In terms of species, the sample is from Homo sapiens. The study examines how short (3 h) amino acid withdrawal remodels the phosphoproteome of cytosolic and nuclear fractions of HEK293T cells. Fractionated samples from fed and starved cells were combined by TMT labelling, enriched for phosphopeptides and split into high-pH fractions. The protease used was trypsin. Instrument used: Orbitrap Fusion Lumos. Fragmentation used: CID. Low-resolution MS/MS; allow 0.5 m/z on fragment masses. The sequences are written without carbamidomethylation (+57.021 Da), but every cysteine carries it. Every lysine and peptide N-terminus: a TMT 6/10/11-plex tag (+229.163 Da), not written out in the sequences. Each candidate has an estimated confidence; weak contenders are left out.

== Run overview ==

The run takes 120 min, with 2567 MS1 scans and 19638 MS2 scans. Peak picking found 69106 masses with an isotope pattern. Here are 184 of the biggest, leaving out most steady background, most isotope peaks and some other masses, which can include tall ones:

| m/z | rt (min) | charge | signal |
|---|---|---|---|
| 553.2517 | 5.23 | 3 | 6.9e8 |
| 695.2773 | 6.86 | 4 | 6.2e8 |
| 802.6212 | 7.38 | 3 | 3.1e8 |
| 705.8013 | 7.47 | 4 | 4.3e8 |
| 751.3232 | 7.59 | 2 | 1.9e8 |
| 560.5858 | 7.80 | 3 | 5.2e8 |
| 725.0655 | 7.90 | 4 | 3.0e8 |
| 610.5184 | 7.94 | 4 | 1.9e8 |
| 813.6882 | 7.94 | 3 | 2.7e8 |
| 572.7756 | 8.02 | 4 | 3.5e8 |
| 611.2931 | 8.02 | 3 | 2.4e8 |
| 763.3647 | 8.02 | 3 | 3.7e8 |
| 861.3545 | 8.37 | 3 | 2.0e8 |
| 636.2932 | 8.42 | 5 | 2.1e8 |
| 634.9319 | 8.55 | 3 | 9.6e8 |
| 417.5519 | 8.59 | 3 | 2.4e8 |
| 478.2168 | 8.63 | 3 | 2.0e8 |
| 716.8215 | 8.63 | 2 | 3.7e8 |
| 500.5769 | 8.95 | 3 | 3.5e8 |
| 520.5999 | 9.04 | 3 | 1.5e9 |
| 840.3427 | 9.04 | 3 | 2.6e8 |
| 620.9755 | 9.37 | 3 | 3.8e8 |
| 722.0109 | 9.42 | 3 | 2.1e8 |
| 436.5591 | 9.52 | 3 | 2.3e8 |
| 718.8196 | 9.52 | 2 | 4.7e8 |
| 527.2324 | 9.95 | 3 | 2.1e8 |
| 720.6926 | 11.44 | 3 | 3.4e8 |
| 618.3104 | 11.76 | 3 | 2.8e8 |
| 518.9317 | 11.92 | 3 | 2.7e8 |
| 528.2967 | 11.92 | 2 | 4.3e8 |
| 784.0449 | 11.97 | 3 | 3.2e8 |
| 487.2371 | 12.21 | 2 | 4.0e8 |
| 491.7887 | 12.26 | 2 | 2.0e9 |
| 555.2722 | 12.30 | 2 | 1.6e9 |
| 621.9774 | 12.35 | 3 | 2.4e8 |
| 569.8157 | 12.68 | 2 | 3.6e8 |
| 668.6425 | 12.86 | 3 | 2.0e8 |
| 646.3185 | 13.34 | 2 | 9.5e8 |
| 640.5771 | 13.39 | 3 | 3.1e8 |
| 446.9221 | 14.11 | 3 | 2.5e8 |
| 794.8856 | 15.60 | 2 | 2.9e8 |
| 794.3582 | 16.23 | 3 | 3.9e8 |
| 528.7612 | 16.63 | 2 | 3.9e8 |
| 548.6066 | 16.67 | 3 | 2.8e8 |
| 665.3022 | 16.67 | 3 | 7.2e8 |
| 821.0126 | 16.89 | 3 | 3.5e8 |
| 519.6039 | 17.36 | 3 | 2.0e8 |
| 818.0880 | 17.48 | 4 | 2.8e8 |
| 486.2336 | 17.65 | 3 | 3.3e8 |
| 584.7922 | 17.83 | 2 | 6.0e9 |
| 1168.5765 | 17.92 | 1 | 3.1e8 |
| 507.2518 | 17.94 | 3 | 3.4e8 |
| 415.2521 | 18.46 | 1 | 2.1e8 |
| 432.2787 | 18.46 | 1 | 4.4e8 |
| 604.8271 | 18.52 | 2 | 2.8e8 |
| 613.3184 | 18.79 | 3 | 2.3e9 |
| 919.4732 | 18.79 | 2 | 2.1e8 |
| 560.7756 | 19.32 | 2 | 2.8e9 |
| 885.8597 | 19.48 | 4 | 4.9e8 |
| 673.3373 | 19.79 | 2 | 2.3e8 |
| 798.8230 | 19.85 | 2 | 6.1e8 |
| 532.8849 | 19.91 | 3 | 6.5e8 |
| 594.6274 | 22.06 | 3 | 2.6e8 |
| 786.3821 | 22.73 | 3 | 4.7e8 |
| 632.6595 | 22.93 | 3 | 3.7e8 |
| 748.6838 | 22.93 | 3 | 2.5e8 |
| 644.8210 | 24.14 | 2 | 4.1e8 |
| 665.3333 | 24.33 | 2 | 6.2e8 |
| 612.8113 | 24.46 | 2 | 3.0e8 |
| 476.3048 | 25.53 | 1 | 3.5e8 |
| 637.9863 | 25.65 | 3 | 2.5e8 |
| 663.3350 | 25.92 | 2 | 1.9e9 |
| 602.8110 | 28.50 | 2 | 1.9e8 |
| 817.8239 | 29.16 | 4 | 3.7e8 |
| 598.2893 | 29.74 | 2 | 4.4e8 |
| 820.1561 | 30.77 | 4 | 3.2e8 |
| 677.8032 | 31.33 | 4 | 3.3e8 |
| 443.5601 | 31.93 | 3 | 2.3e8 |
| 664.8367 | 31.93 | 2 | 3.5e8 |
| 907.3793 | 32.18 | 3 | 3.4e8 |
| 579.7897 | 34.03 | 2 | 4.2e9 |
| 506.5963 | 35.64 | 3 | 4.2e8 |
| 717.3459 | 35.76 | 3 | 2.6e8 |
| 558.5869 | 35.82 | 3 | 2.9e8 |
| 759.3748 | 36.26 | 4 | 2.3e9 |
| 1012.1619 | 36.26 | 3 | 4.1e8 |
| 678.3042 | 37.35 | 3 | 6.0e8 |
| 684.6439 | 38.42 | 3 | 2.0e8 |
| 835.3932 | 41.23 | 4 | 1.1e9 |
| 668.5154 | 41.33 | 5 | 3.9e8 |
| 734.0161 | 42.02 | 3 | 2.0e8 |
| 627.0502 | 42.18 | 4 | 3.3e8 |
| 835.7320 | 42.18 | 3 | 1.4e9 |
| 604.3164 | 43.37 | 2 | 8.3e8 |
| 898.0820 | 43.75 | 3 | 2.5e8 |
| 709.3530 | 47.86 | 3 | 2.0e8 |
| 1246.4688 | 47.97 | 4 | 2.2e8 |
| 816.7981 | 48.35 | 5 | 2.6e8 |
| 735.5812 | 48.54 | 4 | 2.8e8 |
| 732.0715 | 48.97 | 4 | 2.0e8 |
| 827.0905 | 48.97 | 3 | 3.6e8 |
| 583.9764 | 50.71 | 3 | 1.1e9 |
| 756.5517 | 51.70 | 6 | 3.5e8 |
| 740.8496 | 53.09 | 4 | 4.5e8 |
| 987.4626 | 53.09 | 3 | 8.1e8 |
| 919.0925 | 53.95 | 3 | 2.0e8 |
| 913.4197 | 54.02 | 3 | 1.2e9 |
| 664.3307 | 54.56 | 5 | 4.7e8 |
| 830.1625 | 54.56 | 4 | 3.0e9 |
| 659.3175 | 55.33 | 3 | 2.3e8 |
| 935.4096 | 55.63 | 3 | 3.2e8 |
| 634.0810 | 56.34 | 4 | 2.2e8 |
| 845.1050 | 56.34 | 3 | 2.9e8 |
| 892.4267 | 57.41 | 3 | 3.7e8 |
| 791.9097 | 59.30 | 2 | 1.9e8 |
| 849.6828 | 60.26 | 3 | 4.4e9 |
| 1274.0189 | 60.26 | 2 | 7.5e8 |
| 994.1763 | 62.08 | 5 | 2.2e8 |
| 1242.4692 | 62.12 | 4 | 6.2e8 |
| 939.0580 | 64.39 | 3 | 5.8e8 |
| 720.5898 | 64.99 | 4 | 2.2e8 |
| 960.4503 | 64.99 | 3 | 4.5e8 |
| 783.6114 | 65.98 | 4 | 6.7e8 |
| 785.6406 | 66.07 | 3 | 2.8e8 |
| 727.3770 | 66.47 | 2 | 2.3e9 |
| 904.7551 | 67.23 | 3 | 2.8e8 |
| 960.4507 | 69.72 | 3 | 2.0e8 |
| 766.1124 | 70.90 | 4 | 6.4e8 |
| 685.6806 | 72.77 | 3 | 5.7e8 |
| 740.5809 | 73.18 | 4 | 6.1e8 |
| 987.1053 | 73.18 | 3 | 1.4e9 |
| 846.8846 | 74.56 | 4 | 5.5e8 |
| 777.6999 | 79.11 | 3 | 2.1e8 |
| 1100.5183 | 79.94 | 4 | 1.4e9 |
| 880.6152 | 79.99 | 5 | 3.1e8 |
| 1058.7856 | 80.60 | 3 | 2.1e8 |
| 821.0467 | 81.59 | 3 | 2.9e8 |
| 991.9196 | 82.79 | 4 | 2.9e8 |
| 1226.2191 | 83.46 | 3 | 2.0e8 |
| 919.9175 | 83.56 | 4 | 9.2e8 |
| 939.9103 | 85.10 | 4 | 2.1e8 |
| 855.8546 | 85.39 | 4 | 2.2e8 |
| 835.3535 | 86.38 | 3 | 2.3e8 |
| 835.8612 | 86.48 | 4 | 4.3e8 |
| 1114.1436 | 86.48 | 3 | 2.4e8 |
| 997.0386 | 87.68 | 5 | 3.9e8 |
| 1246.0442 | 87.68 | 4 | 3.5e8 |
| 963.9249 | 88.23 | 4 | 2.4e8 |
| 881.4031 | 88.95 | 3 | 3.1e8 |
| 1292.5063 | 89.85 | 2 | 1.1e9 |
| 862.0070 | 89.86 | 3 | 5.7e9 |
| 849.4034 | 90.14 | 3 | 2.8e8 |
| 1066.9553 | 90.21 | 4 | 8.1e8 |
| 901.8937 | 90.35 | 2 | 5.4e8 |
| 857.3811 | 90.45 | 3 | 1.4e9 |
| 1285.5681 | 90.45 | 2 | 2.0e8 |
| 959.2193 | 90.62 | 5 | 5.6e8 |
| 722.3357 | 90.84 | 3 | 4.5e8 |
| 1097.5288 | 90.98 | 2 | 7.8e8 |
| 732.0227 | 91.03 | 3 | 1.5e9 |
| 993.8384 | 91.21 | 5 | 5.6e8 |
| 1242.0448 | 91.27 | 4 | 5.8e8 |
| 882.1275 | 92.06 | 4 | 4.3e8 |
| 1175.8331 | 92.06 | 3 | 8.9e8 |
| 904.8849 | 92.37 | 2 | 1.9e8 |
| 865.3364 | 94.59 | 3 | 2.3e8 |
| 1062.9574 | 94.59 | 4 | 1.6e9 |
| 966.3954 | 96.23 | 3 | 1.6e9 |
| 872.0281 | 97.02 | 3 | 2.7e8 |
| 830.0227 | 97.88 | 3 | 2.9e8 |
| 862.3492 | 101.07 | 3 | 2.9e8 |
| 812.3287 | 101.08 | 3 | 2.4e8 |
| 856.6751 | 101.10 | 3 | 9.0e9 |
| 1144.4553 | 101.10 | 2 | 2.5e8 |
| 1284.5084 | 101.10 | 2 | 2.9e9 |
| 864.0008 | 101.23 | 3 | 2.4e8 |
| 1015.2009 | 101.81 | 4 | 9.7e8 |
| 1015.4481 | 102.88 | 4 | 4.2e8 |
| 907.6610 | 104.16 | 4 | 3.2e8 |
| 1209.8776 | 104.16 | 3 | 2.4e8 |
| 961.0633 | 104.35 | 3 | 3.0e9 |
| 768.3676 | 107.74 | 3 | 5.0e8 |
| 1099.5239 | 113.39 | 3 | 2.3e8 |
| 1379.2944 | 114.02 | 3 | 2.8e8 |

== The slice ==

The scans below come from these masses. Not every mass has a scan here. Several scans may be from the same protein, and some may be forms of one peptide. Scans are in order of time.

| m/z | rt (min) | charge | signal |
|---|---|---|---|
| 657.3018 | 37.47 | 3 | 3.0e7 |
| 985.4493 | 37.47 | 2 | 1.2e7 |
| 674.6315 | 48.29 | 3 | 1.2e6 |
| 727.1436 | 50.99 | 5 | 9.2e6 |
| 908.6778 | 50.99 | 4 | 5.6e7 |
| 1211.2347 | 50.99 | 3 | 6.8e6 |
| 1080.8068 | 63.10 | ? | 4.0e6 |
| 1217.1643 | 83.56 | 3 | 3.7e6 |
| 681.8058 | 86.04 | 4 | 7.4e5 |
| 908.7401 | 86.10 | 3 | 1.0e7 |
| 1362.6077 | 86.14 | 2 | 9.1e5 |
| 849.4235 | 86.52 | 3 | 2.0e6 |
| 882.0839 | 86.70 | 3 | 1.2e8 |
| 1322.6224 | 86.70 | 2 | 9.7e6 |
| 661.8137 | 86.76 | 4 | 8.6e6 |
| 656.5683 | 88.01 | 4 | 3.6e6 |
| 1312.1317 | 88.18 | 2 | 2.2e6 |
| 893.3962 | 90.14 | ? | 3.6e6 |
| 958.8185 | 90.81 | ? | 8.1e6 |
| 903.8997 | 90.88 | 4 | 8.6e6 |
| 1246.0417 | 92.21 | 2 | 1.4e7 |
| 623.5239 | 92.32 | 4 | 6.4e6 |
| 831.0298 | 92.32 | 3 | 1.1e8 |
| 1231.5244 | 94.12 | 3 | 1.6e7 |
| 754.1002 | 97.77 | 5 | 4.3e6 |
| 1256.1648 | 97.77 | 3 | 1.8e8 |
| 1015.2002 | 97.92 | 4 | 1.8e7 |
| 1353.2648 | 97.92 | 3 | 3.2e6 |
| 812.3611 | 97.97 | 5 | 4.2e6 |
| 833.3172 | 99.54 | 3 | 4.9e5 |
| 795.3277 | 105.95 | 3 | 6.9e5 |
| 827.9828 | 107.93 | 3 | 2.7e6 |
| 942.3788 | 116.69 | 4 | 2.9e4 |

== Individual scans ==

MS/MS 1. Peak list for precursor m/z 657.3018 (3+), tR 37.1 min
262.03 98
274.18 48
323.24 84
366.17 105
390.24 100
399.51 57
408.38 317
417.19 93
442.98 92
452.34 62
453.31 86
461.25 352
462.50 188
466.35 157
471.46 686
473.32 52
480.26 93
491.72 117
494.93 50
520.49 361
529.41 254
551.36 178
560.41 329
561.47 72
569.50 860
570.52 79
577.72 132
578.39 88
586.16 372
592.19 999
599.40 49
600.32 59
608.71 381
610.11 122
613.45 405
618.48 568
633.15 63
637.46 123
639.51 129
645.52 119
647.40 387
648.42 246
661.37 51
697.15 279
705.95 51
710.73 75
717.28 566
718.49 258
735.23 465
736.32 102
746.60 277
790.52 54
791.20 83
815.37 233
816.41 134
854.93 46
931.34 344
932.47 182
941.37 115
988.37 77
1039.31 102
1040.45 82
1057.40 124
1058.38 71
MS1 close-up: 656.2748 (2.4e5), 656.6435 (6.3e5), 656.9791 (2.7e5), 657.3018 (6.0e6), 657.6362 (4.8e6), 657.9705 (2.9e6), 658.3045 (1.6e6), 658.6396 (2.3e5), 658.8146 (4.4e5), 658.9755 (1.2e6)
Ions assigned: 262.03 (y2), 390.24 (y3), 461.25 (y4), 560.41 (y5), 647.40 (y6), 815.37 (y8), 408.38 (y8(2+)), 491.72 (y9(2+)), 1039.31 (y10), 520.49 (y10(2+)), 618.48 (y12(2+)), 710.73 (y14(2+)), 551.36 (b3), 735.23 (b5), 931.34 (b7), 988.37 (b8), 494.93 (b8(2+)), 705.95 (b12(2+)), 791.20 (b14(2+)), 854.93 (b15(2+)), 442.98 (y9-H3PO4(2+)), 471.46 (y10-H3PO4(2+)), 661.37 (y14-H3PO4(2+)), 453.31 (b3-H3PO4), 637.46 (b5-H3PO4), 717.28 (b5-H2O), 529.41 (b9-H3PO4(2+)), 613.45 (b11-H3PO4(2+)), 746.60 (b13-H2O(2+)), 561.47 (y5 M+1), 736.32 (b5 M+1), 816.41 (y8 M+1), 932.47 (b7 M+1), 1040.45 (y10 M+1)
Sequences that fit:
1. GPS[+79.9663]PSPVGS[+79.9663]PASVAQSR (prob. 0.90)
2. GPSPS[+79.9663]PVGS[+79.9663]PASVAQSR (prob. 0.10)
Too few site-determining ions to place the modification firmly.

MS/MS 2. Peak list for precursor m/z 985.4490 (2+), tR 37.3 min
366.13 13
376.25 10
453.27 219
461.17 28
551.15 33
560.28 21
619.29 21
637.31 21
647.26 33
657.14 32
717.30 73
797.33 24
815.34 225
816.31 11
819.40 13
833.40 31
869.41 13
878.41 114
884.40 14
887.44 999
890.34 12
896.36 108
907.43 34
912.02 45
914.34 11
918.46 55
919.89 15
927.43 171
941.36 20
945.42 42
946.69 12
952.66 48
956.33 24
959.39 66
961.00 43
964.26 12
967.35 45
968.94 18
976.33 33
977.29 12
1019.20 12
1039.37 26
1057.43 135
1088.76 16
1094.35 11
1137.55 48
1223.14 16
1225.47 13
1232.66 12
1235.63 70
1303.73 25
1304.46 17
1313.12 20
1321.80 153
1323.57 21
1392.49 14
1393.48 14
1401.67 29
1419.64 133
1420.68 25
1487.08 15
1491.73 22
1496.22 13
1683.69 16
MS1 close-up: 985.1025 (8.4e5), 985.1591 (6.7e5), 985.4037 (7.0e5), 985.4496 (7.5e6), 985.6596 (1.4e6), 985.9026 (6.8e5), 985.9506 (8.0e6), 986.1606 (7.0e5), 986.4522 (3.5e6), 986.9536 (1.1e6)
The same neutral mass as scan 1, at another charge and at about the same time. Shared peaks include that scan's b3, y4, y5, y6, y8 and y10.
Ions assigned: 461.17 (y4), 560.28 (y5), 647.26 (y6), 815.34 (y8), 1039.37 (y10), 1235.63 (y12), 1419.64 (y14), 551.15 (b3), 1323.57 (b11), 797.33 (y8-H2O), 884.40 (y9-H3PO4), 941.36 (y10-H3PO4), 1137.55 (y12-H3PO4), 1321.80 (y14-H3PO4), 1401.67 (y14-H2O), 366.13 (b2-H2O), 453.27 (b3-H3PO4), 637.31 (b5-H3PO4), 717.30 (b5-H2O), 833.40 (b7-H3PO4), 890.34 (b8-H3PO4), 1057.43 (b9-H3PO4), 1225.47 (b11-H3PO4), 1392.49 (b12-H2O), 976.33 (prec-H2O(2+)), 816.31 (y8 M+1), 1420.68 (y14 M+1)
Sequences that fit:
1. GPS[+79.9663]PSPVGS[+79.9663]PASVAQSR (prob. 0.95)

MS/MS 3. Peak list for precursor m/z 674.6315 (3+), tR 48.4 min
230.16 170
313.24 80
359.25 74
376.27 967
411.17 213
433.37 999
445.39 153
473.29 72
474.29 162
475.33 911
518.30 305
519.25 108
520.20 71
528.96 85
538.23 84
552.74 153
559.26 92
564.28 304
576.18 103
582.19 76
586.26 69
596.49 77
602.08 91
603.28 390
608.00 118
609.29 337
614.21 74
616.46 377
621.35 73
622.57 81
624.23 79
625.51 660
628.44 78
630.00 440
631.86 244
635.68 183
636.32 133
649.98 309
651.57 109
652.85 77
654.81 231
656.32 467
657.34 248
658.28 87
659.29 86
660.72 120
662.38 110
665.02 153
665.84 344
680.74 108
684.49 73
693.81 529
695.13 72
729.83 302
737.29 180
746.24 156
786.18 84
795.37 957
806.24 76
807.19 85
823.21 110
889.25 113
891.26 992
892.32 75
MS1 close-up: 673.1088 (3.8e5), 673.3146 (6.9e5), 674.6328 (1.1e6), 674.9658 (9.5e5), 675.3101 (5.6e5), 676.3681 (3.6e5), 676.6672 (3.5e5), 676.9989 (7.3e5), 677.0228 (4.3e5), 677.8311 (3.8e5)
Ions assigned: 376.27 (y1), 433.37 (y2), 564.28 (y3), 518.30 (y7(2+)), 602.08 (y8(2+)), 693.81 (y10(2+)), 806.24 (y12(2+)), 411.17 (b1), 636.32 (b3), 665.84 (b9(2+)), 729.83 (b10(2+)), 795.37 (b11(2+)), 359.25 (y1-NH3), 552.74 (y8-H3PO4(2+)), 596.49 (y9-H3PO4(2+)), 538.23 (b3-H3PO4), 445.39 (b6-H3PO4(2+)), 559.26 (b8-H3PO4(2+)), 680.74 (b10-H3PO4(2+)), 746.24 (b11-H3PO4(2+))
Sequences that fit:
1. T[+79.9663]PQPSS[+79.9663]PMDQMGK (prob. 0.95)
2. T[+79.9663]PQPS[+79.9663]SPMDQMGK (prob. 0.05)
Too few site-determining ions to place the modification firmly.

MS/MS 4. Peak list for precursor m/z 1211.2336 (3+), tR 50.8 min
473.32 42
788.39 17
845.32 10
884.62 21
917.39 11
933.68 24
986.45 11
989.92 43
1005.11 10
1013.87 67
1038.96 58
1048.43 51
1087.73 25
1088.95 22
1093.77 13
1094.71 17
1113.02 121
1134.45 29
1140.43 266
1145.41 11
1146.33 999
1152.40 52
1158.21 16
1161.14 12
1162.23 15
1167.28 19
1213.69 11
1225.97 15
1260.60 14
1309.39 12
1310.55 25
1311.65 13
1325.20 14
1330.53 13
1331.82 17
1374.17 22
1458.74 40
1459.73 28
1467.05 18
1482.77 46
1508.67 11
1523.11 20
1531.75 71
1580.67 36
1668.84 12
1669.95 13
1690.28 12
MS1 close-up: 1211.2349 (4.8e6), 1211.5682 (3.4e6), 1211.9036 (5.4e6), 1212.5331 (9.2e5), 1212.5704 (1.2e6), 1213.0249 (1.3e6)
Ions assigned: 473.32 (y2), 1310.55 (y9), 1087.73 (y14(2+)), 1458.74 (b11), 1668.84 (b13), 1013.87 (b14(2+)), 1580.67 (b23(2+)), 1508.67 (y11-H3PO4), 933.68 (y12-H3PO4(2+)), 989.92 (y13-H3PO4(2+)), 1048.43 (b15-H3PO4(2+)), 1113.02 (b16-H3PO4(2+)), 1311.65 (y9 M+1), 1459.73 (b11 M+1), 1669.95 (b13 M+1)
Sequences that fit:
1. TENSLANENQQPIKS[+79.9663]EPES[+79.9663]EGEEPK (prob. 0.99)

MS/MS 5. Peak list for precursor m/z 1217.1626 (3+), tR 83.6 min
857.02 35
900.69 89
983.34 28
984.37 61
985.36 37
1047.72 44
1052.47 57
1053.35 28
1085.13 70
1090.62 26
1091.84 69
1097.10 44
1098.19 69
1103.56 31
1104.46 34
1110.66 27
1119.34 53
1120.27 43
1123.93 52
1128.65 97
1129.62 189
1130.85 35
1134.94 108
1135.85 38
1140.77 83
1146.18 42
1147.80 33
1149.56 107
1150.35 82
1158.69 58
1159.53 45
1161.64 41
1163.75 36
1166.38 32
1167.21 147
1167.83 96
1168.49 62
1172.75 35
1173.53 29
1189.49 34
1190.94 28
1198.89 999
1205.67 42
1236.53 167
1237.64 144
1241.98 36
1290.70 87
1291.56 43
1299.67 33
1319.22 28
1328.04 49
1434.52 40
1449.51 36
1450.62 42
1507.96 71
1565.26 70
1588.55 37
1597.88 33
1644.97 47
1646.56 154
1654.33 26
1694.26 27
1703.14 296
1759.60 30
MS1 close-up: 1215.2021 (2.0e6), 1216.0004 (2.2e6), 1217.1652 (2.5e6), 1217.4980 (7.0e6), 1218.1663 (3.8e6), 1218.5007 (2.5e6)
Ions assigned: 1052.47 (y9), 1236.53 (y11), 1103.56 (b8), 900.69 (b14(2+)), 1128.65 (b18(2+)), 1299.67 (b22(2+)), 1646.56 (b28(2+)), 1703.14 (b29(2+)), 1158.69 (b20-H3PO4(2+)), 1290.70 (b22-H2O(2+)), 1198.89 (b20-H2O(2+) or b20-NH3(2+)), 1053.35 (y9 M+1), 1237.64 (y11 M+1)
Sequences that fit:
1. AAEEDETQNQHDDSS[+79.9663]SDSGTPSGPDFNYILN (prob. 0.25)
2. AAEEDETQNQHDDSSS[+79.9663]DSGTPSGPDFNYILN (prob. 0.25)
3. AAEEDETQNQHDDSSSDS[+79.9663]GTPSGPDFNYILN (prob. 0.15)
4. AAEEDETQNQHDDS[+79.9663]SSDSGTPSGPDFNYILN (prob. 0.15)
Too few site-determining ions to place the modification firmly.

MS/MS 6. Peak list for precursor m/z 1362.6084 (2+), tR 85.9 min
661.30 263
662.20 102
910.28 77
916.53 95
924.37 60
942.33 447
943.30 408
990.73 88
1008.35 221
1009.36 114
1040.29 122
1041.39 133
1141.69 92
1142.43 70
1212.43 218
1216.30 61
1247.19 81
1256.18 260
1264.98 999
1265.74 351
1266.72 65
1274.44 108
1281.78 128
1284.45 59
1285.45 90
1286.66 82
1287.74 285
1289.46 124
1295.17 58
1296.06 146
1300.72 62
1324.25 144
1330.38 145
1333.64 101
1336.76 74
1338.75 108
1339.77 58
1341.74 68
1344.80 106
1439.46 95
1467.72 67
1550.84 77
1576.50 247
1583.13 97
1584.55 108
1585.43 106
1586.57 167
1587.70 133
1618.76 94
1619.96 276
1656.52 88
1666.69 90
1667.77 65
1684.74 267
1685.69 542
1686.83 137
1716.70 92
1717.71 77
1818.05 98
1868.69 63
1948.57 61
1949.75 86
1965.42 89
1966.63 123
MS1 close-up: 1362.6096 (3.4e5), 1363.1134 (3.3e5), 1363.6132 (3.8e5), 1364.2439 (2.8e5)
Ions assigned: 661.30 (y4), 1040.29 (y7), 1716.70 (y13), 916.53 (y14(2+)), 1212.43 (y19(2+)), 1008.35 (b7), 1684.74 (b13), 1948.57 (b15), 942.33 (y7-H3PO4), 1041.39 (y8-H3PO4), 1618.76 (y13-H3PO4), 924.37 (y15-H3PO4(2+)), 910.28 (b7-H3PO4), 1586.57 (b13-H3PO4), 1666.69 (b13-H2O), 662.20 (y4 M+1), 1009.36 (b7 M+1), 1587.70 (b13-H3PO4 M+1), 1667.77 (b13-H2O M+1), 1717.71 (y13 M+1), 1949.75 (b15 M+1)
Sequences that fit:
1. AS[+79.9663]PITNDGEDEFVPS[+79.9663]DGLDK (prob. 0.80)
2. ASPIT[+79.9663]NDGEDEFVPS[+79.9663]DGLDK (prob. 0.15)
Too few site-determining ions to place the modification firmly.

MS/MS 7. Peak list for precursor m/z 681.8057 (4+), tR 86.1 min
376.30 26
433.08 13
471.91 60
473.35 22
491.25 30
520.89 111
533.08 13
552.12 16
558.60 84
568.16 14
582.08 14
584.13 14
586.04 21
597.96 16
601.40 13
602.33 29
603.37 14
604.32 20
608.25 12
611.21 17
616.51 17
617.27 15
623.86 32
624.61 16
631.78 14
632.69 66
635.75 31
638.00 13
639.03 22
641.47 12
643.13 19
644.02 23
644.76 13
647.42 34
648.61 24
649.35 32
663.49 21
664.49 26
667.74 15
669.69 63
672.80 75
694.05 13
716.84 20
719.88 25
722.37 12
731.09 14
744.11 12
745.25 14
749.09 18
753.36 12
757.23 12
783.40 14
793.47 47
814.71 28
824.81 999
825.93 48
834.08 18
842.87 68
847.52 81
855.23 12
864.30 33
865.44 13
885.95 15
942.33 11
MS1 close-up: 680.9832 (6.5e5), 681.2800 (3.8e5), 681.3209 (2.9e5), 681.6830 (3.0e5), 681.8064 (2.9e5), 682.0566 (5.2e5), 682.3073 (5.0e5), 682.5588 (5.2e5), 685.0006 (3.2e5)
Ions assigned: 376.30 (y1), 491.25 (y2), 520.89 (y7(2+)), 719.88 (b11(2+)), 793.47 (b12(2+)), 473.35 (y2-H2O), 471.91 (y7-H3PO4(2+)), 716.84 (y11-H3PO4(2+))
Sequences that fit:
1. AS[+79.9663]PITNDGEDEFVPS[+79.9663]DGLDK (prob. 0.75)
2. ASPIT[+79.9663]NDGEDEFVPS[+79.9663]DGLDK (prob. 0.15)
Too few site-determining ions to place the modification firmly.

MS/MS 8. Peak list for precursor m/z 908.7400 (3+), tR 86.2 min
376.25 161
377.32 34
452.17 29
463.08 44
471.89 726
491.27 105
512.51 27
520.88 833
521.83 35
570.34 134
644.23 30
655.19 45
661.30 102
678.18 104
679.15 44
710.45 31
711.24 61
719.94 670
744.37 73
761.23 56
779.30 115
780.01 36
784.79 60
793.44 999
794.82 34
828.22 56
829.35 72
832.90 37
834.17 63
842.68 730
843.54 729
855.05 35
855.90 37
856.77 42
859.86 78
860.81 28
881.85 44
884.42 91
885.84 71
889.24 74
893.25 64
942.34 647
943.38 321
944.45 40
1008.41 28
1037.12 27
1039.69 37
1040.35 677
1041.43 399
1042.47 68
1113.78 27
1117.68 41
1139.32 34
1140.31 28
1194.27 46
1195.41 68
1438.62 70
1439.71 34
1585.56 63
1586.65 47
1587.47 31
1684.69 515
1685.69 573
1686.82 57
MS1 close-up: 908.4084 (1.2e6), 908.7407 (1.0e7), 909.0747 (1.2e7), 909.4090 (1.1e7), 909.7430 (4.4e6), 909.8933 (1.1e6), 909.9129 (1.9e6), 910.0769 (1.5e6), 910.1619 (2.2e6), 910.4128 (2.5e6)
Ions assigned: 376.25 (y1), 491.27 (y2), 661.30 (y4), 943.38 (y6), 1040.35 (y7), 520.88 (y7(2+)), 570.34 (y8(2+)), 678.18 (b4), 779.30 (b5), 893.25 (b6), 1008.41 (b7), 655.19 (b10(2+)), 1438.62 (b11), 719.94 (b11(2+)), 1585.56 (b12), 793.44 (b12(2+)), 1684.69 (b13), 942.34 (y7-H3PO4), 471.89 (y7-H3PO4(2+)), 744.37 (b12-H3PO4(2+)), 842.68 (b13(2+) or b14-H3PO4(2+)), 377.32 (y1 M+1), 679.15 (b4 M+1), 944.45 (y6 M+1), 1041.43 (y7 M+1), 1439.71 (b11 M+1), 1685.69 (b13 M+1)
Sequences that fit:
1. AS[+79.9663]PITNDGEDEFVPS[+79.9663]DGLDK (prob. 0.95)

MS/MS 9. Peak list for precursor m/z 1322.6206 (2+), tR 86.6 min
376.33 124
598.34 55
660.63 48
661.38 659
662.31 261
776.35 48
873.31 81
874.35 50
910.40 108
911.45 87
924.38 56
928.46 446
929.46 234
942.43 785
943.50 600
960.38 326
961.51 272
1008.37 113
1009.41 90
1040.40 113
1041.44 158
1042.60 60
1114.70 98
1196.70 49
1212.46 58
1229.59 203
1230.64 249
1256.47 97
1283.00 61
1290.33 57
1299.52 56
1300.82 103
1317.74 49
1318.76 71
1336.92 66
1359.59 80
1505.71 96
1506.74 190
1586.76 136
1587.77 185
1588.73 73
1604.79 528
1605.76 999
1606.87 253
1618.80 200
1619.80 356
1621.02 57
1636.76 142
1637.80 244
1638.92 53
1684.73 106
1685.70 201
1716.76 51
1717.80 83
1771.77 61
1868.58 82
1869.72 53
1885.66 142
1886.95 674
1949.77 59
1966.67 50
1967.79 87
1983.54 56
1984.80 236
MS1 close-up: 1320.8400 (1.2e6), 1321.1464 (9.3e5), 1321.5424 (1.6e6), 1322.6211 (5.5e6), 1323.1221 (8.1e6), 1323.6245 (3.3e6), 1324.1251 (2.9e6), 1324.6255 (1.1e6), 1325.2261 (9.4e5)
Relative to scan 8, the neutral mass is about 79.97 Da lighter. The peaks in common include that scan's y1, y4 and y7. Moved by the same mass: that scan's b4 to 598.34, b7 to 928.46, b12 to 1505.71, b13 to 1604.79.
Ions assigned: 376.33 (y1), 661.38 (y4), 776.35 (y5), 1040.40 (y7), 1716.76 (y13), 598.34 (b4), 928.46 (b7), 1114.70 (b9), 1229.59 (b10), 1505.71 (b12), 1604.79 (b13), 942.43 (y7-H3PO4), 1041.44 (y8-H3PO4), 1317.74 (y10-H3PO4), 1618.80 (y13-H3PO4), 924.38 (y15-H3PO4(2+)), 910.40 (b7-H2O), 1212.46 (b10-NH3), 1586.76 (b13-H2O), 1587.77 (b13-NH3), 1684.73 (b14-NH3), 662.31 (y4 M+1), 929.46 (b7 M+1), 1042.60 (y8-H3PO4 M+1), 1588.73 (b13-NH3 M+1)
Sequences that fit:
1. ASPITNDGEDEFVPS[+79.9663]DGLDK (prob. 0.99)

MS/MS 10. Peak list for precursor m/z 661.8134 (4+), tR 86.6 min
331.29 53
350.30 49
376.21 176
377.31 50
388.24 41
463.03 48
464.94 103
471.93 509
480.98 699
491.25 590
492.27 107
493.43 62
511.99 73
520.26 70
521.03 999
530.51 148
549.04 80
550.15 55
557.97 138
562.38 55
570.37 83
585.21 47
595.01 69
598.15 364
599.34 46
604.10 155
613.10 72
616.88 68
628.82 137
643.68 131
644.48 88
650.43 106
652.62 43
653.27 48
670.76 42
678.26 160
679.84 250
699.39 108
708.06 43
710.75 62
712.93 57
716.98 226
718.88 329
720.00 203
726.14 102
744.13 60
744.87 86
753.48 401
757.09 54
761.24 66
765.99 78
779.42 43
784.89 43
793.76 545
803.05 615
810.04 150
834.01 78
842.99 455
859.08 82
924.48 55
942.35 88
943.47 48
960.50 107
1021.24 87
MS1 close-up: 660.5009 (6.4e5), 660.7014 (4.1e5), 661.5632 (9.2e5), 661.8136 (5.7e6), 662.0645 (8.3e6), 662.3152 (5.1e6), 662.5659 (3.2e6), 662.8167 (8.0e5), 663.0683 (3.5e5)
Against scan 8, the neutral mass is about 79.97 Da lighter. The peaks in common include that scan's y1 and y2. Shifted by that mass, divided by the ion's charge: that scan's b5 to 699.39, b11(2+) to 679.84, b12(2+) to 753.48.
Ions assigned: 376.21 (y1), 491.25 (y2), 331.29 (y4(2+)), 643.68 (y9(2+)), 765.99 (y11(2+)), 859.08 (y13(2+)), 388.24 (b2), 699.39 (b5), 464.94 (b7(2+)), 679.84 (b11(2+)), 753.48 (b12(2+)), 803.05 (b13(2+)), 1021.24 (b17(2+)), 716.98 (y11-H3PO4(2+)), 810.04 (y13-H3PO4(2+)), 924.48 (y15-H3PO4(2+)), 670.76 (b11-H2O(2+)), 793.76 (b13-H2O(2+)), 471.93 (y7-H3PO4(2+) or y6(2+)), 570.37 (y8(2+) or a4), 377.31 (y1 M+1), 492.27 (y2 M+1)
Sequences that fit:
1. ASPITNDGEDEFVPS[+79.9663]DGLDK (prob. 0.95)

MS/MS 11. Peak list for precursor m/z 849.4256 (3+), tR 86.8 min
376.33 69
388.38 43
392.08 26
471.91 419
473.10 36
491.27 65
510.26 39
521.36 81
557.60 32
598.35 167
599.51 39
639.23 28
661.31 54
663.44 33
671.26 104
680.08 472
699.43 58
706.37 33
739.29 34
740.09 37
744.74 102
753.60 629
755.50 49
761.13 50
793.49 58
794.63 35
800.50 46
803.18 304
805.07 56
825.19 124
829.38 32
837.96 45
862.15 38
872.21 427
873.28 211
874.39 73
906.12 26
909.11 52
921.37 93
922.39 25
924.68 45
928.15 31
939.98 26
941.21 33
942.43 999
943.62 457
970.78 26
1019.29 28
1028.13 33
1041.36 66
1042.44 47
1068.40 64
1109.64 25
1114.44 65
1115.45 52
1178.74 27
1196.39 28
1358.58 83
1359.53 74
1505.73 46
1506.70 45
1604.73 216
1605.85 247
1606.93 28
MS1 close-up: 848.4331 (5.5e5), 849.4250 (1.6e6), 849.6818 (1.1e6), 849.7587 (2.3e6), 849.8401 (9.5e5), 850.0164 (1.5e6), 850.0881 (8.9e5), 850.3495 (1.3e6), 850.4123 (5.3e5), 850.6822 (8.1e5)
Relative to scan 10, this peptide measures about 97.97 Da lighter. Recurring here: that scan's b5, b11(2+), b12(2+), b13(2+), y1 and y2.
Ions assigned: 376.33 (y1), 491.27 (y2), 661.31 (y4), 942.43 (y7), 471.91 (y7(2+)), 521.36 (y8(2+)), 598.35 (b4), 699.43 (b5), 1358.58 (b11), 680.08 (b11(2+)), 1505.73 (b12), 753.60 (b12(2+)), 1604.73 (b13), 803.18 (b13(2+)), 744.74 (b12-H2O(2+) or b12-NH3(2+)), 599.51 (b4 M+1), 1359.53 (b11 M+1), 1506.70 (b12 M+1), 1605.85 (b13 M+1)
Sequences that fit:
1. ASPITNDGEDEFVPS[-18.0106]DGLDK (prob. 0.70)
2. ASPITNDGEDEFVPSD[-18.0106]GLDK (prob. 0.15)
Too few site-determining ions to place the modification firmly.

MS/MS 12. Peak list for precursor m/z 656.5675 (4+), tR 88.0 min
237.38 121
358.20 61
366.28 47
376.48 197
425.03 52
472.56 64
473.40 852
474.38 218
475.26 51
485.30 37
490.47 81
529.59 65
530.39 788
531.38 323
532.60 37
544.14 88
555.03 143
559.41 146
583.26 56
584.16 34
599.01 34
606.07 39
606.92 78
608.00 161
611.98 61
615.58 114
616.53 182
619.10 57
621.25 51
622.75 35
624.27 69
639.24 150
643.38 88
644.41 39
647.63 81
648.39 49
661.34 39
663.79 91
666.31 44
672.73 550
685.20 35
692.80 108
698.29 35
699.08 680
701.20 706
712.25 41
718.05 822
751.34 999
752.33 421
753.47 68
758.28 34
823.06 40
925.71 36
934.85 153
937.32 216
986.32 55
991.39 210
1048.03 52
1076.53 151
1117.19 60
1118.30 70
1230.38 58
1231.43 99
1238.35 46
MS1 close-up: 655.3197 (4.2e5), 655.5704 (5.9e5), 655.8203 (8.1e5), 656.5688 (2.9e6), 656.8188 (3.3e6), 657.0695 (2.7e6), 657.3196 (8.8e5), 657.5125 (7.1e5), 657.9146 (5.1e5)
Ions assigned: 473.40 (y2), 237.38 (y2(2+)), 530.39 (y3), 643.38 (y4), 701.20 (y10(2+)), 823.06 (y13(2+)), 937.32 (y15(2+)), 583.26 (b3), 751.34 (b5), 490.47 (b7(2+)), 611.98 (b10(2+)), 934.85 (b15(2+)), 991.39 (b16(2+)), 485.30 (b3-H3PO4), 376.48 (y1 or b5(2+)), 474.38 (y2 M+1), 531.38 (y3 M+1), 644.41 (y4 M+1), 752.33 (b5 M+1)
Sequences that fit:
1. VSS[+79.9663]PAPMEGGEEEEELLGPK (prob. 0.65)
2. VS[+79.9663]SPAPMEGGEEEEELLGPK (prob. 0.20)
Too few site-determining ions to place the modification firmly.

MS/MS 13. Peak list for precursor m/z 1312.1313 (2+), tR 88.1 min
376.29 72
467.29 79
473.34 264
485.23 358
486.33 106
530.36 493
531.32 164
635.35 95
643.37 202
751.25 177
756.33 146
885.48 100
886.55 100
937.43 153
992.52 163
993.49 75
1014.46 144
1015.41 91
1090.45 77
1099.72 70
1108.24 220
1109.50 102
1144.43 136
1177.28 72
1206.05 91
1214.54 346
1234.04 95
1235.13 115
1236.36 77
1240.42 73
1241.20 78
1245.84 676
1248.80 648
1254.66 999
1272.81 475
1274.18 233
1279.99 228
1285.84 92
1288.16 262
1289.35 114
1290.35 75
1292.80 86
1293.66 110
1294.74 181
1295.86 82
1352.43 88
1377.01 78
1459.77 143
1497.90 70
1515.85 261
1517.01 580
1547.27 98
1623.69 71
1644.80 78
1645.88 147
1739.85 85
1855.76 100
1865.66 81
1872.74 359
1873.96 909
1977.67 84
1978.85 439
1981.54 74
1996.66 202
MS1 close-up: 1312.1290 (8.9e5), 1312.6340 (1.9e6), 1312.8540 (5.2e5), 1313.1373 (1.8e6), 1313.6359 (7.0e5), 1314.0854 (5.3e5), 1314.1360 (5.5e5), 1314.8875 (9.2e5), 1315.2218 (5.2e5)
Ions assigned: 376.29 (y1), 473.34 (y2), 530.36 (y3), 643.37 (y4), 756.33 (y5), 885.48 (y6), 1014.46 (y7), 1272.81 (y9), 1515.85 (y12), 1644.80 (y13), 1872.74 (y15), 937.43 (y15(2+)), 751.25 (b5), 1108.24 (b8), 1254.66 (y9-H2O), 1497.90 (y12-H2O), 1855.76 (y15-NH3), 485.23 (b3-H3PO4), 1090.45 (b8-H2O), 486.33 (b3-H3PO4 M+1), 531.32 (y3 M+1), 1015.41 (y7 M+1)
Sequences that fit:
1. VSS[+79.9663]PAPMEGGEEEEELLGPK (prob. 0.80)
2. VS[+79.9663]SPAPMEGGEEEEELLGPK (prob. 0.20)
Too few site-determining ions to place the modification firmly.

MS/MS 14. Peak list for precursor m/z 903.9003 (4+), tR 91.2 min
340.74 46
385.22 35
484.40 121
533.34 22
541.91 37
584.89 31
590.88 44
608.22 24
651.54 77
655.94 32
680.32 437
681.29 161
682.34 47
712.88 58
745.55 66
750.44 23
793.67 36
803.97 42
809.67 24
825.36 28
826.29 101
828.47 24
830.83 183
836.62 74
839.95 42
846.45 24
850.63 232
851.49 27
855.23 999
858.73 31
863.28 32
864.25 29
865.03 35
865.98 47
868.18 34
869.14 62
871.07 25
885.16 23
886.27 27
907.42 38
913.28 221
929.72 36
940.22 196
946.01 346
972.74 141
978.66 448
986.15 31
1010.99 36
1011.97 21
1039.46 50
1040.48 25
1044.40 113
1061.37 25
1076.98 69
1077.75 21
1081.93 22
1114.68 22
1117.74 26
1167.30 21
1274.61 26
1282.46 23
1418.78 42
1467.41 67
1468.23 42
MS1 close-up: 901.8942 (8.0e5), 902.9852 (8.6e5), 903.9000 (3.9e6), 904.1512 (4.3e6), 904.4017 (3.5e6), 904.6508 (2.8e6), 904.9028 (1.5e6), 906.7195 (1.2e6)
Ions assigned: 385.22 (y3), 680.32 (y6), 1039.46 (y9), 1274.61 (y19(2+)), 978.66 (b19(3+)), 541.91 (b7-H3PO4(2+)), 828.47 (b10-H3PO4(2+)), 826.29 (b16-H3PO4(3+)), 946.01 (b19-H3PO4(3+)), 484.40 (y4 or b6-H3PO4(2+)), 972.74 (b19-NH3(3+) or b19-H2O(3+)), 681.29 (y6 M+1), 1040.48 (y9 M+1)
Sequences that fit:
1. RNPWS[+79.9663]DDESKS[+79.9663]ES[+79.9663]DLEETEPVVIPR (prob. 0.50)
2. RNPWS[+79.9663]DDES[+79.9663]KSES[+79.9663]DLEETEPVVIPR (prob. 0.20)
3. RNPWS[+79.9663]DDES[+79.9663]KS[+79.9663]ESDLEETEPVVIPR (prob. 0.15)
Too few site-determining ions to place the modification firmly.

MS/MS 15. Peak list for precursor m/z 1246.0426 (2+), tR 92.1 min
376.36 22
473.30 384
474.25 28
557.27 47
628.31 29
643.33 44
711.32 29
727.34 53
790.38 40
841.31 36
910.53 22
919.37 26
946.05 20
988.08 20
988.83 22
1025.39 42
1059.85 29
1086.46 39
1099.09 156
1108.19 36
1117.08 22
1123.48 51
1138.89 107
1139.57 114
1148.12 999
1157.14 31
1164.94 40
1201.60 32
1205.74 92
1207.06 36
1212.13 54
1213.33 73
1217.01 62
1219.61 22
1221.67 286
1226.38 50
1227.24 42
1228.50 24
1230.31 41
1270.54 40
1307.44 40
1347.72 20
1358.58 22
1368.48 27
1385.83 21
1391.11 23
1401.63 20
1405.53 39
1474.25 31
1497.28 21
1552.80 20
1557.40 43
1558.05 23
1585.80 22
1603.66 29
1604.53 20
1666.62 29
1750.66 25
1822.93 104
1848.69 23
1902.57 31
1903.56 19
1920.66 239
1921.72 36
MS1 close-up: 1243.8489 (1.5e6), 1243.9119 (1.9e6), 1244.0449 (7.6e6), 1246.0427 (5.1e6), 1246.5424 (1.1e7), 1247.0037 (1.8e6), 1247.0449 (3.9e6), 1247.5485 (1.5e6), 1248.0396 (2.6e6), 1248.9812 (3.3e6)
Ions assigned: 473.30 (y2), 643.33 (y4), 790.38 (y5), 1086.46 (y7), 1201.60 (y8), 1368.48 (y9), 557.27 (b3), 628.31 (b4), 727.34 (b5), 841.31 (b6), 1123.48 (b8), 1405.53 (b10), 1848.69 (b13), 1270.54 (y9-H3PO4), 1666.62 (y12-H3PO4), 910.53 (b7-H3PO4), 1025.39 (b8-H3PO4), 1307.44 (b10-H3PO4), 1603.66 (b12-H3PO4), 1750.66 (b13-H3PO4), 1920.66 (b15-H3PO4), 474.25 (y2 M+1), 1604.53 (b12-H3PO4 M+1), 1921.72 (b15-H3PO4 M+1)
Sequences that fit:
1. VVEAVNS[+79.9663]DS[+79.9663]DS[+79.9663]EFGIPK (prob. 0.99)

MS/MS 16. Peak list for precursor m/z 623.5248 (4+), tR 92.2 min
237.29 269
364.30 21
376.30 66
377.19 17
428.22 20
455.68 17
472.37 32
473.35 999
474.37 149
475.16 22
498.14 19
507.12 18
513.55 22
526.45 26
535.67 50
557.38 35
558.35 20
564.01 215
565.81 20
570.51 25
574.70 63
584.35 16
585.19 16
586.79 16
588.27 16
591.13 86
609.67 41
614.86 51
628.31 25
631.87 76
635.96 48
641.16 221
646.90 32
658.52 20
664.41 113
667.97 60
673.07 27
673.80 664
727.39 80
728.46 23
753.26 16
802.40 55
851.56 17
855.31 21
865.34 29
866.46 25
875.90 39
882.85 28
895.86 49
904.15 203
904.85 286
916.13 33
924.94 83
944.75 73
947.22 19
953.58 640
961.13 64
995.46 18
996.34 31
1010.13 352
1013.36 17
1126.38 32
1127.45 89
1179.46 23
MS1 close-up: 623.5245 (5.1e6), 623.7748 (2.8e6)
Same neutral mass as scan 15, at another charge and at about the same time. Recurring here: that scan's b3, b4, b5 and y2.
Ions assigned: 376.30 (y1), 473.35 (y2), 237.29 (y2(2+)), 882.85 (y12(2+)), 428.22 (b2), 557.38 (b3), 628.31 (b4), 727.39 (b5), 924.94 (b13(2+)), 953.58 (b14(2+)), 1010.13 (b15(2+)), 635.96 (y9-H3PO4(2+)), 513.55 (b8-H3PO4(2+)), 802.40 (b12-H3PO4(2+)), 875.90 (b13-H3PO4(2+)), 904.85 (b14-H3PO4(2+)), 961.13 (b15-H3PO4(2+)), 377.19 (y1 M+1), 474.37 (y2 M+1), 728.46 (b5 M+1)
Sequences that fit:
1. VVEAVNS[+79.9663]DS[+79.9663]DS[+79.9663]EFGIPK (prob. 0.95)

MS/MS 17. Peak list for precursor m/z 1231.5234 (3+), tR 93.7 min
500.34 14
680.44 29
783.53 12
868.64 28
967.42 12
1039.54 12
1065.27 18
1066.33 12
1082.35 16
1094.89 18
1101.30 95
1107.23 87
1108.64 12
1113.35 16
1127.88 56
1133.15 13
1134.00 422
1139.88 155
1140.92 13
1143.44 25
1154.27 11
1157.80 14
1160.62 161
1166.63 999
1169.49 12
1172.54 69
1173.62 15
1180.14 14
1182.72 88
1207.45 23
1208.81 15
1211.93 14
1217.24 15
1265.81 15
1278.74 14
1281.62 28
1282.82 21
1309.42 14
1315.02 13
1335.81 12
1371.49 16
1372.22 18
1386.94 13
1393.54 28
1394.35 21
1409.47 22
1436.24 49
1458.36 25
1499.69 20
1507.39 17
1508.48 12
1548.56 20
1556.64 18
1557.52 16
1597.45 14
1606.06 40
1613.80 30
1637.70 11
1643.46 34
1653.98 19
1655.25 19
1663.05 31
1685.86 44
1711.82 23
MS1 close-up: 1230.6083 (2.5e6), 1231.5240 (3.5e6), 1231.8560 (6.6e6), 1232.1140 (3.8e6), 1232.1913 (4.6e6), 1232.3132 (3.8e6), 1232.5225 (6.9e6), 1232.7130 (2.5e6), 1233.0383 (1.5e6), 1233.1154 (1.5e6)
Ions assigned: 680.44 (y6), 1281.62 (y11), 1143.44 (y17-H3PO4(2+)), 868.64 (b10-H3PO4(2+)), 1139.88 (b13-H2O(2+)), 1393.54 (b18-H3PO4(2+)), 1458.36 (b19-H3PO4(2+)), 1606.06 (b22-H3PO4(2+)), 1282.82 (y11 M+1)
Sequences that fit:
1. RNPWS[+79.9663]DDES[+79.9663]KS[+79.9663]ES[+79.9663]DLEETEPVVIPR (prob. 0.80)
2. RNPWS[+79.9663]DDES[+79.9663]KSES[+79.9663]DLEET[+79.9663]EPVVIPR (prob. 0.05)
Too few site-determining ions to place the modification firmly.

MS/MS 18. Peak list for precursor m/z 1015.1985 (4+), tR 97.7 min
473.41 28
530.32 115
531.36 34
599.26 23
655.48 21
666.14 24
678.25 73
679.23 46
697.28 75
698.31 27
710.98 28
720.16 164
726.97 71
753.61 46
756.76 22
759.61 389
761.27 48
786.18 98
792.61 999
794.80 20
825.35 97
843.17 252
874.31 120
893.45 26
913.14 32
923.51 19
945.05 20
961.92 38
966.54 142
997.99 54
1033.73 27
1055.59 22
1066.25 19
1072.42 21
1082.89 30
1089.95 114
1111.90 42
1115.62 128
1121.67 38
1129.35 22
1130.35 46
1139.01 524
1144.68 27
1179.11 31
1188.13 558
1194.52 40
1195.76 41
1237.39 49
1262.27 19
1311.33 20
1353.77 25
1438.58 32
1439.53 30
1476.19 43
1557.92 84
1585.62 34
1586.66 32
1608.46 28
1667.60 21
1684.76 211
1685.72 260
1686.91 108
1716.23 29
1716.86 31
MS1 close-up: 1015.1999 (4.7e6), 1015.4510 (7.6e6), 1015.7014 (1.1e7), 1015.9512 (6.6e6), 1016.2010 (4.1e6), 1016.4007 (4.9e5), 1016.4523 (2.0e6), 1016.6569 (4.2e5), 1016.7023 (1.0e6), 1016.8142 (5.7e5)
Relative to scan 8, this peptide measures about 1333.57 Da heavier. The peaks in common include that scan's b4, b6, b11, b12 and b13.
Ions assigned: 530.32 (y3), 697.28 (y4), 997.99 (y13(2+)), 1055.59 (y14(2+)), 1139.01 (y15(2+)), 825.35 (y17(3+)), 874.31 (y18(3+)), 678.25 (b4), 893.45 (b6), 1194.52 (b9), 1438.58 (b11), 1585.62 (b12), 1684.76 (b13), 1353.77 (b20(2+)), 599.26 (y4-H3PO4), 1089.95 (y15-H3PO4(2+)), 786.18 (y16-H2O(3+)), 761.27 (b5-H2O), 1667.60 (b13-NH3), 1716.23 (b26-H3PO4(2+)), 759.61 (y15(3+) or y16-H3PO4(3+)), 531.36 (y3 M+1), 698.31 (y4 M+1), 1439.53 (b11 M+1), 1685.72 (b13 M+1)
Sequences that fit:
1. AS[+79.9663]PITNDGEDEFVPS[+79.9663]DGLDKDEYTFS[+79.9663]PGK (prob. 0.90)

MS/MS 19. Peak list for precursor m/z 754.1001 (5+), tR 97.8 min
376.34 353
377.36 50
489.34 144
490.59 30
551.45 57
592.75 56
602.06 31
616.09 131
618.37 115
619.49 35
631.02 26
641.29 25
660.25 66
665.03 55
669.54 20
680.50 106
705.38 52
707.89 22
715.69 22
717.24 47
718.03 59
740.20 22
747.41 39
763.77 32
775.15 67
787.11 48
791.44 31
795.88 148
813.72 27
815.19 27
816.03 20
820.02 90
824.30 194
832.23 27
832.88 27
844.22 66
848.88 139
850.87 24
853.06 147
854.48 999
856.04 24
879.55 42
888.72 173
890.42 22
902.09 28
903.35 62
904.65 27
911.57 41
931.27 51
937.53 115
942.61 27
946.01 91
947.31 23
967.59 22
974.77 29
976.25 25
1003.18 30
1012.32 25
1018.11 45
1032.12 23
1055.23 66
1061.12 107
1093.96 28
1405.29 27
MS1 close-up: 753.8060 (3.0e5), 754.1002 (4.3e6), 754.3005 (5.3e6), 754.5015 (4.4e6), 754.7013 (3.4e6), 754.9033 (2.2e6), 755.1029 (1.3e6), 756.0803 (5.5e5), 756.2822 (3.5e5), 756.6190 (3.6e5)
Ions assigned: 376.34 (y1), 489.34 (y2), 618.37 (y3), 747.41 (y4), 947.31 (y14(2+)), 641.29 (b3), 903.35 (b5), 937.53 (b13(2+)), 616.09 (b8-H3PO4(2+)), 680.50 (b9-H3PO4(2+)), 853.06 (b12-H3PO4(2+)), 888.72 (b13-H3PO4(2+)), 946.01 (b14-H3PO4(2+)), 1061.12 (b16-H3PO4(2+)), 377.36 (y1 M+1), 619.49 (y3 M+1)
Sequences that fit:
1. YTFDFS[+79.9663]EEEDDDADDDDDDNNDLEELK (prob. 0.85)

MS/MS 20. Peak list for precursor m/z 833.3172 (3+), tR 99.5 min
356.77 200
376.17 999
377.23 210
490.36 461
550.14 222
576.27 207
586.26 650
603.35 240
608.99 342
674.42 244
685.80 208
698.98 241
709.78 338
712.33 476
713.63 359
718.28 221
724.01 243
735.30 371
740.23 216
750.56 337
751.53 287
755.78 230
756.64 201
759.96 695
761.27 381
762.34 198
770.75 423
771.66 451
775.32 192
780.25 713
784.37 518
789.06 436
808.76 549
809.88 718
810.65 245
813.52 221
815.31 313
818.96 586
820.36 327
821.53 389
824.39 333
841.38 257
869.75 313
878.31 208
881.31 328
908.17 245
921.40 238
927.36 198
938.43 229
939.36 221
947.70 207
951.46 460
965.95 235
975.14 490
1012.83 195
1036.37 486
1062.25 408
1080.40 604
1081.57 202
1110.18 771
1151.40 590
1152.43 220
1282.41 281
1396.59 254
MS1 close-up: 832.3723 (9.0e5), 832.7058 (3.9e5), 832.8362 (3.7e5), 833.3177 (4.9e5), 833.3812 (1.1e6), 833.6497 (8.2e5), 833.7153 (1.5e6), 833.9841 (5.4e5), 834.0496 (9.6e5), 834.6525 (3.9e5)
Ions assigned: 740.23 (b4), 1151.40 (b7), 576.27 (b7(2+)), 820.36 (b11(2+)), 869.75 (b12(2+)), 927.36 (b13(2+)), 1036.37 (b15(2+)), 1110.18 (b16(2+)), 841.38 (y7-H2O), 878.31 (b13-H3PO4(2+)), 1152.43 (b7 M+1)
Sequences that fit:
1. YFAES[+79.9663]DEEEDDVDFAM[+15.9949]FN (prob. 0.60)

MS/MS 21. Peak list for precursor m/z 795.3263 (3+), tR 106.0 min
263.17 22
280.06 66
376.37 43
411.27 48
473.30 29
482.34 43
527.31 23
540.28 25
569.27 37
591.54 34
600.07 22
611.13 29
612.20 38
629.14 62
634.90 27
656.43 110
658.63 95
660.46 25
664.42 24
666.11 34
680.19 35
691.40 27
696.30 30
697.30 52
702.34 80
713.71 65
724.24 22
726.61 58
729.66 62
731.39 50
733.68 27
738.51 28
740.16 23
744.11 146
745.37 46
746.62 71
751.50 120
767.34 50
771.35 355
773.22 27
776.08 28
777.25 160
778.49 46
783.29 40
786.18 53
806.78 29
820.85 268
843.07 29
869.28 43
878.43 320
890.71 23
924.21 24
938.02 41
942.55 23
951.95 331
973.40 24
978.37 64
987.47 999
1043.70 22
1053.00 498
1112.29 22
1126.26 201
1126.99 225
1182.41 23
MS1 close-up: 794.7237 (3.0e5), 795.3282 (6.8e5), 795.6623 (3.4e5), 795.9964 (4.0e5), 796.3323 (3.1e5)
Ions assigned: no ion series assigned
Sequences that fit: unassigned

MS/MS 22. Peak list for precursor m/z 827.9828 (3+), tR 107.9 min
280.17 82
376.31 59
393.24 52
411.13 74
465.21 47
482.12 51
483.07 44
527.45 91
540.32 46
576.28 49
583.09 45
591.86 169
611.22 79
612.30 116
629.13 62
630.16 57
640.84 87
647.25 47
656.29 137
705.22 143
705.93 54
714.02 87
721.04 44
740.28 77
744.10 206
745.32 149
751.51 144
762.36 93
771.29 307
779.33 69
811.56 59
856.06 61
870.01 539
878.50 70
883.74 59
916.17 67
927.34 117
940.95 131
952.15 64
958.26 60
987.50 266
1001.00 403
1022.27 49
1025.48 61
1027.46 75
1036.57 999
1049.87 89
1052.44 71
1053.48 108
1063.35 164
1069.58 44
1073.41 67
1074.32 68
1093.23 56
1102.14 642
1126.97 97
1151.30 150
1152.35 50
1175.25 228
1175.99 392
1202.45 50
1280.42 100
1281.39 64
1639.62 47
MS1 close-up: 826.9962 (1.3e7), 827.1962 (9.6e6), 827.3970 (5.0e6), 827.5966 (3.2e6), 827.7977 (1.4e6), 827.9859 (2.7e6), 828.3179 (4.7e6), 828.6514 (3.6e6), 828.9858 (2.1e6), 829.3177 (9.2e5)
Ions assigned: 280.17 (y2), 411.13 (y3), 482.12 (y4), 629.13 (y5), 744.10 (y6), 958.26 (y8), 1073.41 (y9), 1202.45 (y10), 393.24 (b1), 540.32 (b2), 740.28 (b4), 1022.27 (b6), 1151.30 (b7), 1280.42 (b8), 640.84 (b8(2+)), 705.22 (b9(2+)), 1639.62 (b11), 870.01 (b12(2+)), 927.34 (b13(2+)), 1001.00 (b14(2+)), 1036.57 (b15(2+)), 1102.14 (b16(2+)), 1175.25 (b17(2+)), 465.21 (y4-NH3), 591.86 (b8-H3PO4(2+)), 656.29 (b9-H3PO4(2+)), 714.02 (b10-H3PO4(2+)), 771.29 (b11-H3PO4(2+)), 878.50 (b13-H3PO4(2+)), 987.50 (b15-H3PO4(2+)), 1027.46 (b15-H2O(2+)), 583.09 (a3), 1152.35 (b7 M+1), 1281.39 (b8 M+1)
Sequences that fit:
1. YFAES[+79.9663]DEEEDDVDFAMFN (prob. 0.99)

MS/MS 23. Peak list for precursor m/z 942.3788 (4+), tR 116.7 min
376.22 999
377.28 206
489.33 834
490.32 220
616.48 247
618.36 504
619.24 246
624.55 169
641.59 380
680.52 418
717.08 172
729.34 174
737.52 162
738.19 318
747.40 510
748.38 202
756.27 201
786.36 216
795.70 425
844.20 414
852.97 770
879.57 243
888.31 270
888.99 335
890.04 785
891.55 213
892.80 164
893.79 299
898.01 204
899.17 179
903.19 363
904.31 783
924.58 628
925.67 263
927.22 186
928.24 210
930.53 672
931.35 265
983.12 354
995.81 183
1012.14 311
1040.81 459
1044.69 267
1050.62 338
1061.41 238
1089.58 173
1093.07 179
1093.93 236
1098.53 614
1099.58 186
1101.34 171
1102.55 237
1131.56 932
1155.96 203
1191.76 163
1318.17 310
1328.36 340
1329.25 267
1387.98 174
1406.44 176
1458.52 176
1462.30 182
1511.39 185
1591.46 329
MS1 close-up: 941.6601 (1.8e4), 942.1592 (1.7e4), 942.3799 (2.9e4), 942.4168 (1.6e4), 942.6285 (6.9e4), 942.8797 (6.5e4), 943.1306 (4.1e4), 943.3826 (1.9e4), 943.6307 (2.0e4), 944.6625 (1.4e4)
Same neutral mass as scan 19, in a different charge state, but 19 min later. The peaks in common include scan 19's b5, y1, y2, y3 and y4.
Ions assigned: 376.22 (y1), 489.33 (y2), 618.36 (y3), 747.40 (y4), 1089.58 (y7), 890.04 (y13(2+)), 983.12 (y15(2+)), 1040.81 (y16(2+)), 1155.96 (y18(2+)), 756.27 (b4), 903.19 (b5), 1328.36 (b8), 888.31 (b13-H3PO4(2+)), 928.24 (b13-H2O(2+)), 729.34 (y4-H2O or b9(2+)), 377.28 (y1 M+1), 490.32 (y2 M+1), 619.24 (y3 M+1), 748.38 (y4 M+1), 1329.25 (b8 M+1)
Sequences that fit:
1. YTFDFS[+79.9663]EEEDDDADDDDDDNNDLEELK (prob. 0.75)
2. YT[+79.9663]FDFSEEEDDDADDDDDDNNDLEELK (prob. 0.10)
Too few site-determining ions to place the modification firmly.

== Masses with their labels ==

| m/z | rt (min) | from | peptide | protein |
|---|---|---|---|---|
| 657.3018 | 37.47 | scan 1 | GPS[+79.9663]PSPVGS[+79.9663]PASVAQSR (site uncertain) | ARID1A |
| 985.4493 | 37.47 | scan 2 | GPS[+79.9663]PSPVGS[+79.9663]PASVAQSR | ARID1A |
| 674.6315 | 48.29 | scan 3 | T[+79.9663]PQPSS[+79.9663]PMDQMGK (site uncertain) | ARID1A |
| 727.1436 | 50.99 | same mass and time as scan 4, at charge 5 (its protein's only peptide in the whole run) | TENSLANENQQPIKS[+79.9663]EPES[+79.9663]EGEEPK | KDM2B (rests on one peptide) |
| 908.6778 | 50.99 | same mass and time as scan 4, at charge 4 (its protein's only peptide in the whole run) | TENSLANENQQPIKS[+79.9663]EPES[+79.9663]EGEEPK | KDM2B (rests on one peptide) |
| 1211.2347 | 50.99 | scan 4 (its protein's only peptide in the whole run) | TENSLANENQQPIKS[+79.9663]EPES[+79.9663]EGEEPK | KDM2B (rests on one peptide) |
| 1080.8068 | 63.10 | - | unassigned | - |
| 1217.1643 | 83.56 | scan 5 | AAEEDETQNQHDDSS[+79.9663]SDSGTPSGPDFNYILN (site uncertain) | TOP2B |
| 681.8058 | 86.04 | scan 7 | AS[+79.9663]PITNDGEDEFVPS[+79.9663]DGLDK (site uncertain) | TOP2B |
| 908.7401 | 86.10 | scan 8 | AS[+79.9663]PITNDGEDEFVPS[+79.9663]DGLDK | TOP2B |
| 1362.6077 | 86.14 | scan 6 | AS[+79.9663]PITNDGEDEFVPS[+79.9663]DGLDK (site uncertain) | TOP2B |
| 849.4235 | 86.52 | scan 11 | ASPITNDGEDEFVPS[-18.0106]DGLDK (site uncertain) | TOP2B |
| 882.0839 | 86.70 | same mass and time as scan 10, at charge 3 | ASPITNDGEDEFVPS[+79.9663]DGLDK | TOP2B |
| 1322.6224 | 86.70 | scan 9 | ASPITNDGEDEFVPS[+79.9663]DGLDK | TOP2B |
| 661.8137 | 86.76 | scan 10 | ASPITNDGEDEFVPS[+79.9663]DGLDK | TOP2B |
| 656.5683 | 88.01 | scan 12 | VSS[+79.9663]PAPMEGGEEEEELLGPK (site uncertain) | ARID1A |
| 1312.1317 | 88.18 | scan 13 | VSS[+79.9663]PAPMEGGEEEEELLGPK (site uncertain) | ARID1A |
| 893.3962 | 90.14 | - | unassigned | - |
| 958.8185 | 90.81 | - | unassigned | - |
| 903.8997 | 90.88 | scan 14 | RNPWS[+79.9663]DDESKS[+79.9663]ES[+79.9663]DLEETEPVVIPR (site uncertain) | TOP2B |
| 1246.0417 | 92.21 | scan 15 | VVEAVNS[+79.9663]DS[+79.9663]DS[+79.9663]EFGIPK | TOP2B |
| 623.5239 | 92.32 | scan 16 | VVEAVNS[+79.9663]DS[+79.9663]DS[+79.9663]EFGIPK | TOP2B |
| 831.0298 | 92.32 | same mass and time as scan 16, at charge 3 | VVEAVNS[+79.9663]DS[+79.9663]DS[+79.9663]EFGIPK | TOP2B |
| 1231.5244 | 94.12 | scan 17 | RNPWS[+79.9663]DDES[+79.9663]KS[+79.9663]ES[+79.9663]DLEETEPVVIPR (site uncertain) | TOP2B |
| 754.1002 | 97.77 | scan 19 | YTFDFS[+79.9663]EEEDDDADDDDDDNNDLEELK | TOP2B |
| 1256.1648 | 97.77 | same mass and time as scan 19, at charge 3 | YTFDFS[+79.9663]EEEDDDADDDDDDNNDLEELK | TOP2B |
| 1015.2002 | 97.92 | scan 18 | AS[+79.9663]PITNDGEDEFVPS[+79.9663]DGLDKDEYTFS[+79.9663]PGK | TOP2B |
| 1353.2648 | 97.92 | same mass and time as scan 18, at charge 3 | AS[+79.9663]PITNDGEDEFVPS[+79.9663]DGLDKDEYTFS[+79.9663]PGK | TOP2B |
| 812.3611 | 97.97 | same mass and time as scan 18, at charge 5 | AS[+79.9663]PITNDGEDEFVPS[+79.9663]DGLDKDEYTFS[+79.9663]PGK | TOP2B |
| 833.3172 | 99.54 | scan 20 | YFAES[+79.9663]DEEEDDVDFAM[+15.9949]FN (uncertain) | TOP2B, if the peptide is right |
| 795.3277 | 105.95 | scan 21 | unassigned | - |
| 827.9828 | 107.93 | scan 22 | YFAES[+79.9663]DEEEDDVDFAMFN | TOP2B |
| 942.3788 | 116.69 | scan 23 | YTFDFS[+79.9663]EEEDDDADDDDDDNNDLEELK (site uncertain) | TOP2B |

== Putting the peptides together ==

- Scans 1, 2, 3, 12 and 13: 3 peptides of AT-rich interactive domain-containing protein 1A (ARID1A, O14497). These scans cover residues 377-389, 694-710 and 1753-1772 of its 2285 residues.
- Scans 5, 6, 7, 8, 9, 10, 11, 14, 15, 16, 17, 18, 19, 22 and 23: 7 peptides of DNA topoisomerase 2-beta (TOP2B, Q02880). These scans cover residues 1118-1148, 1332-1356, 1370-1396, 1399-1427, 1516-1532 and 1609-1626 of its 1626 residues. Scan 20 may belong here too.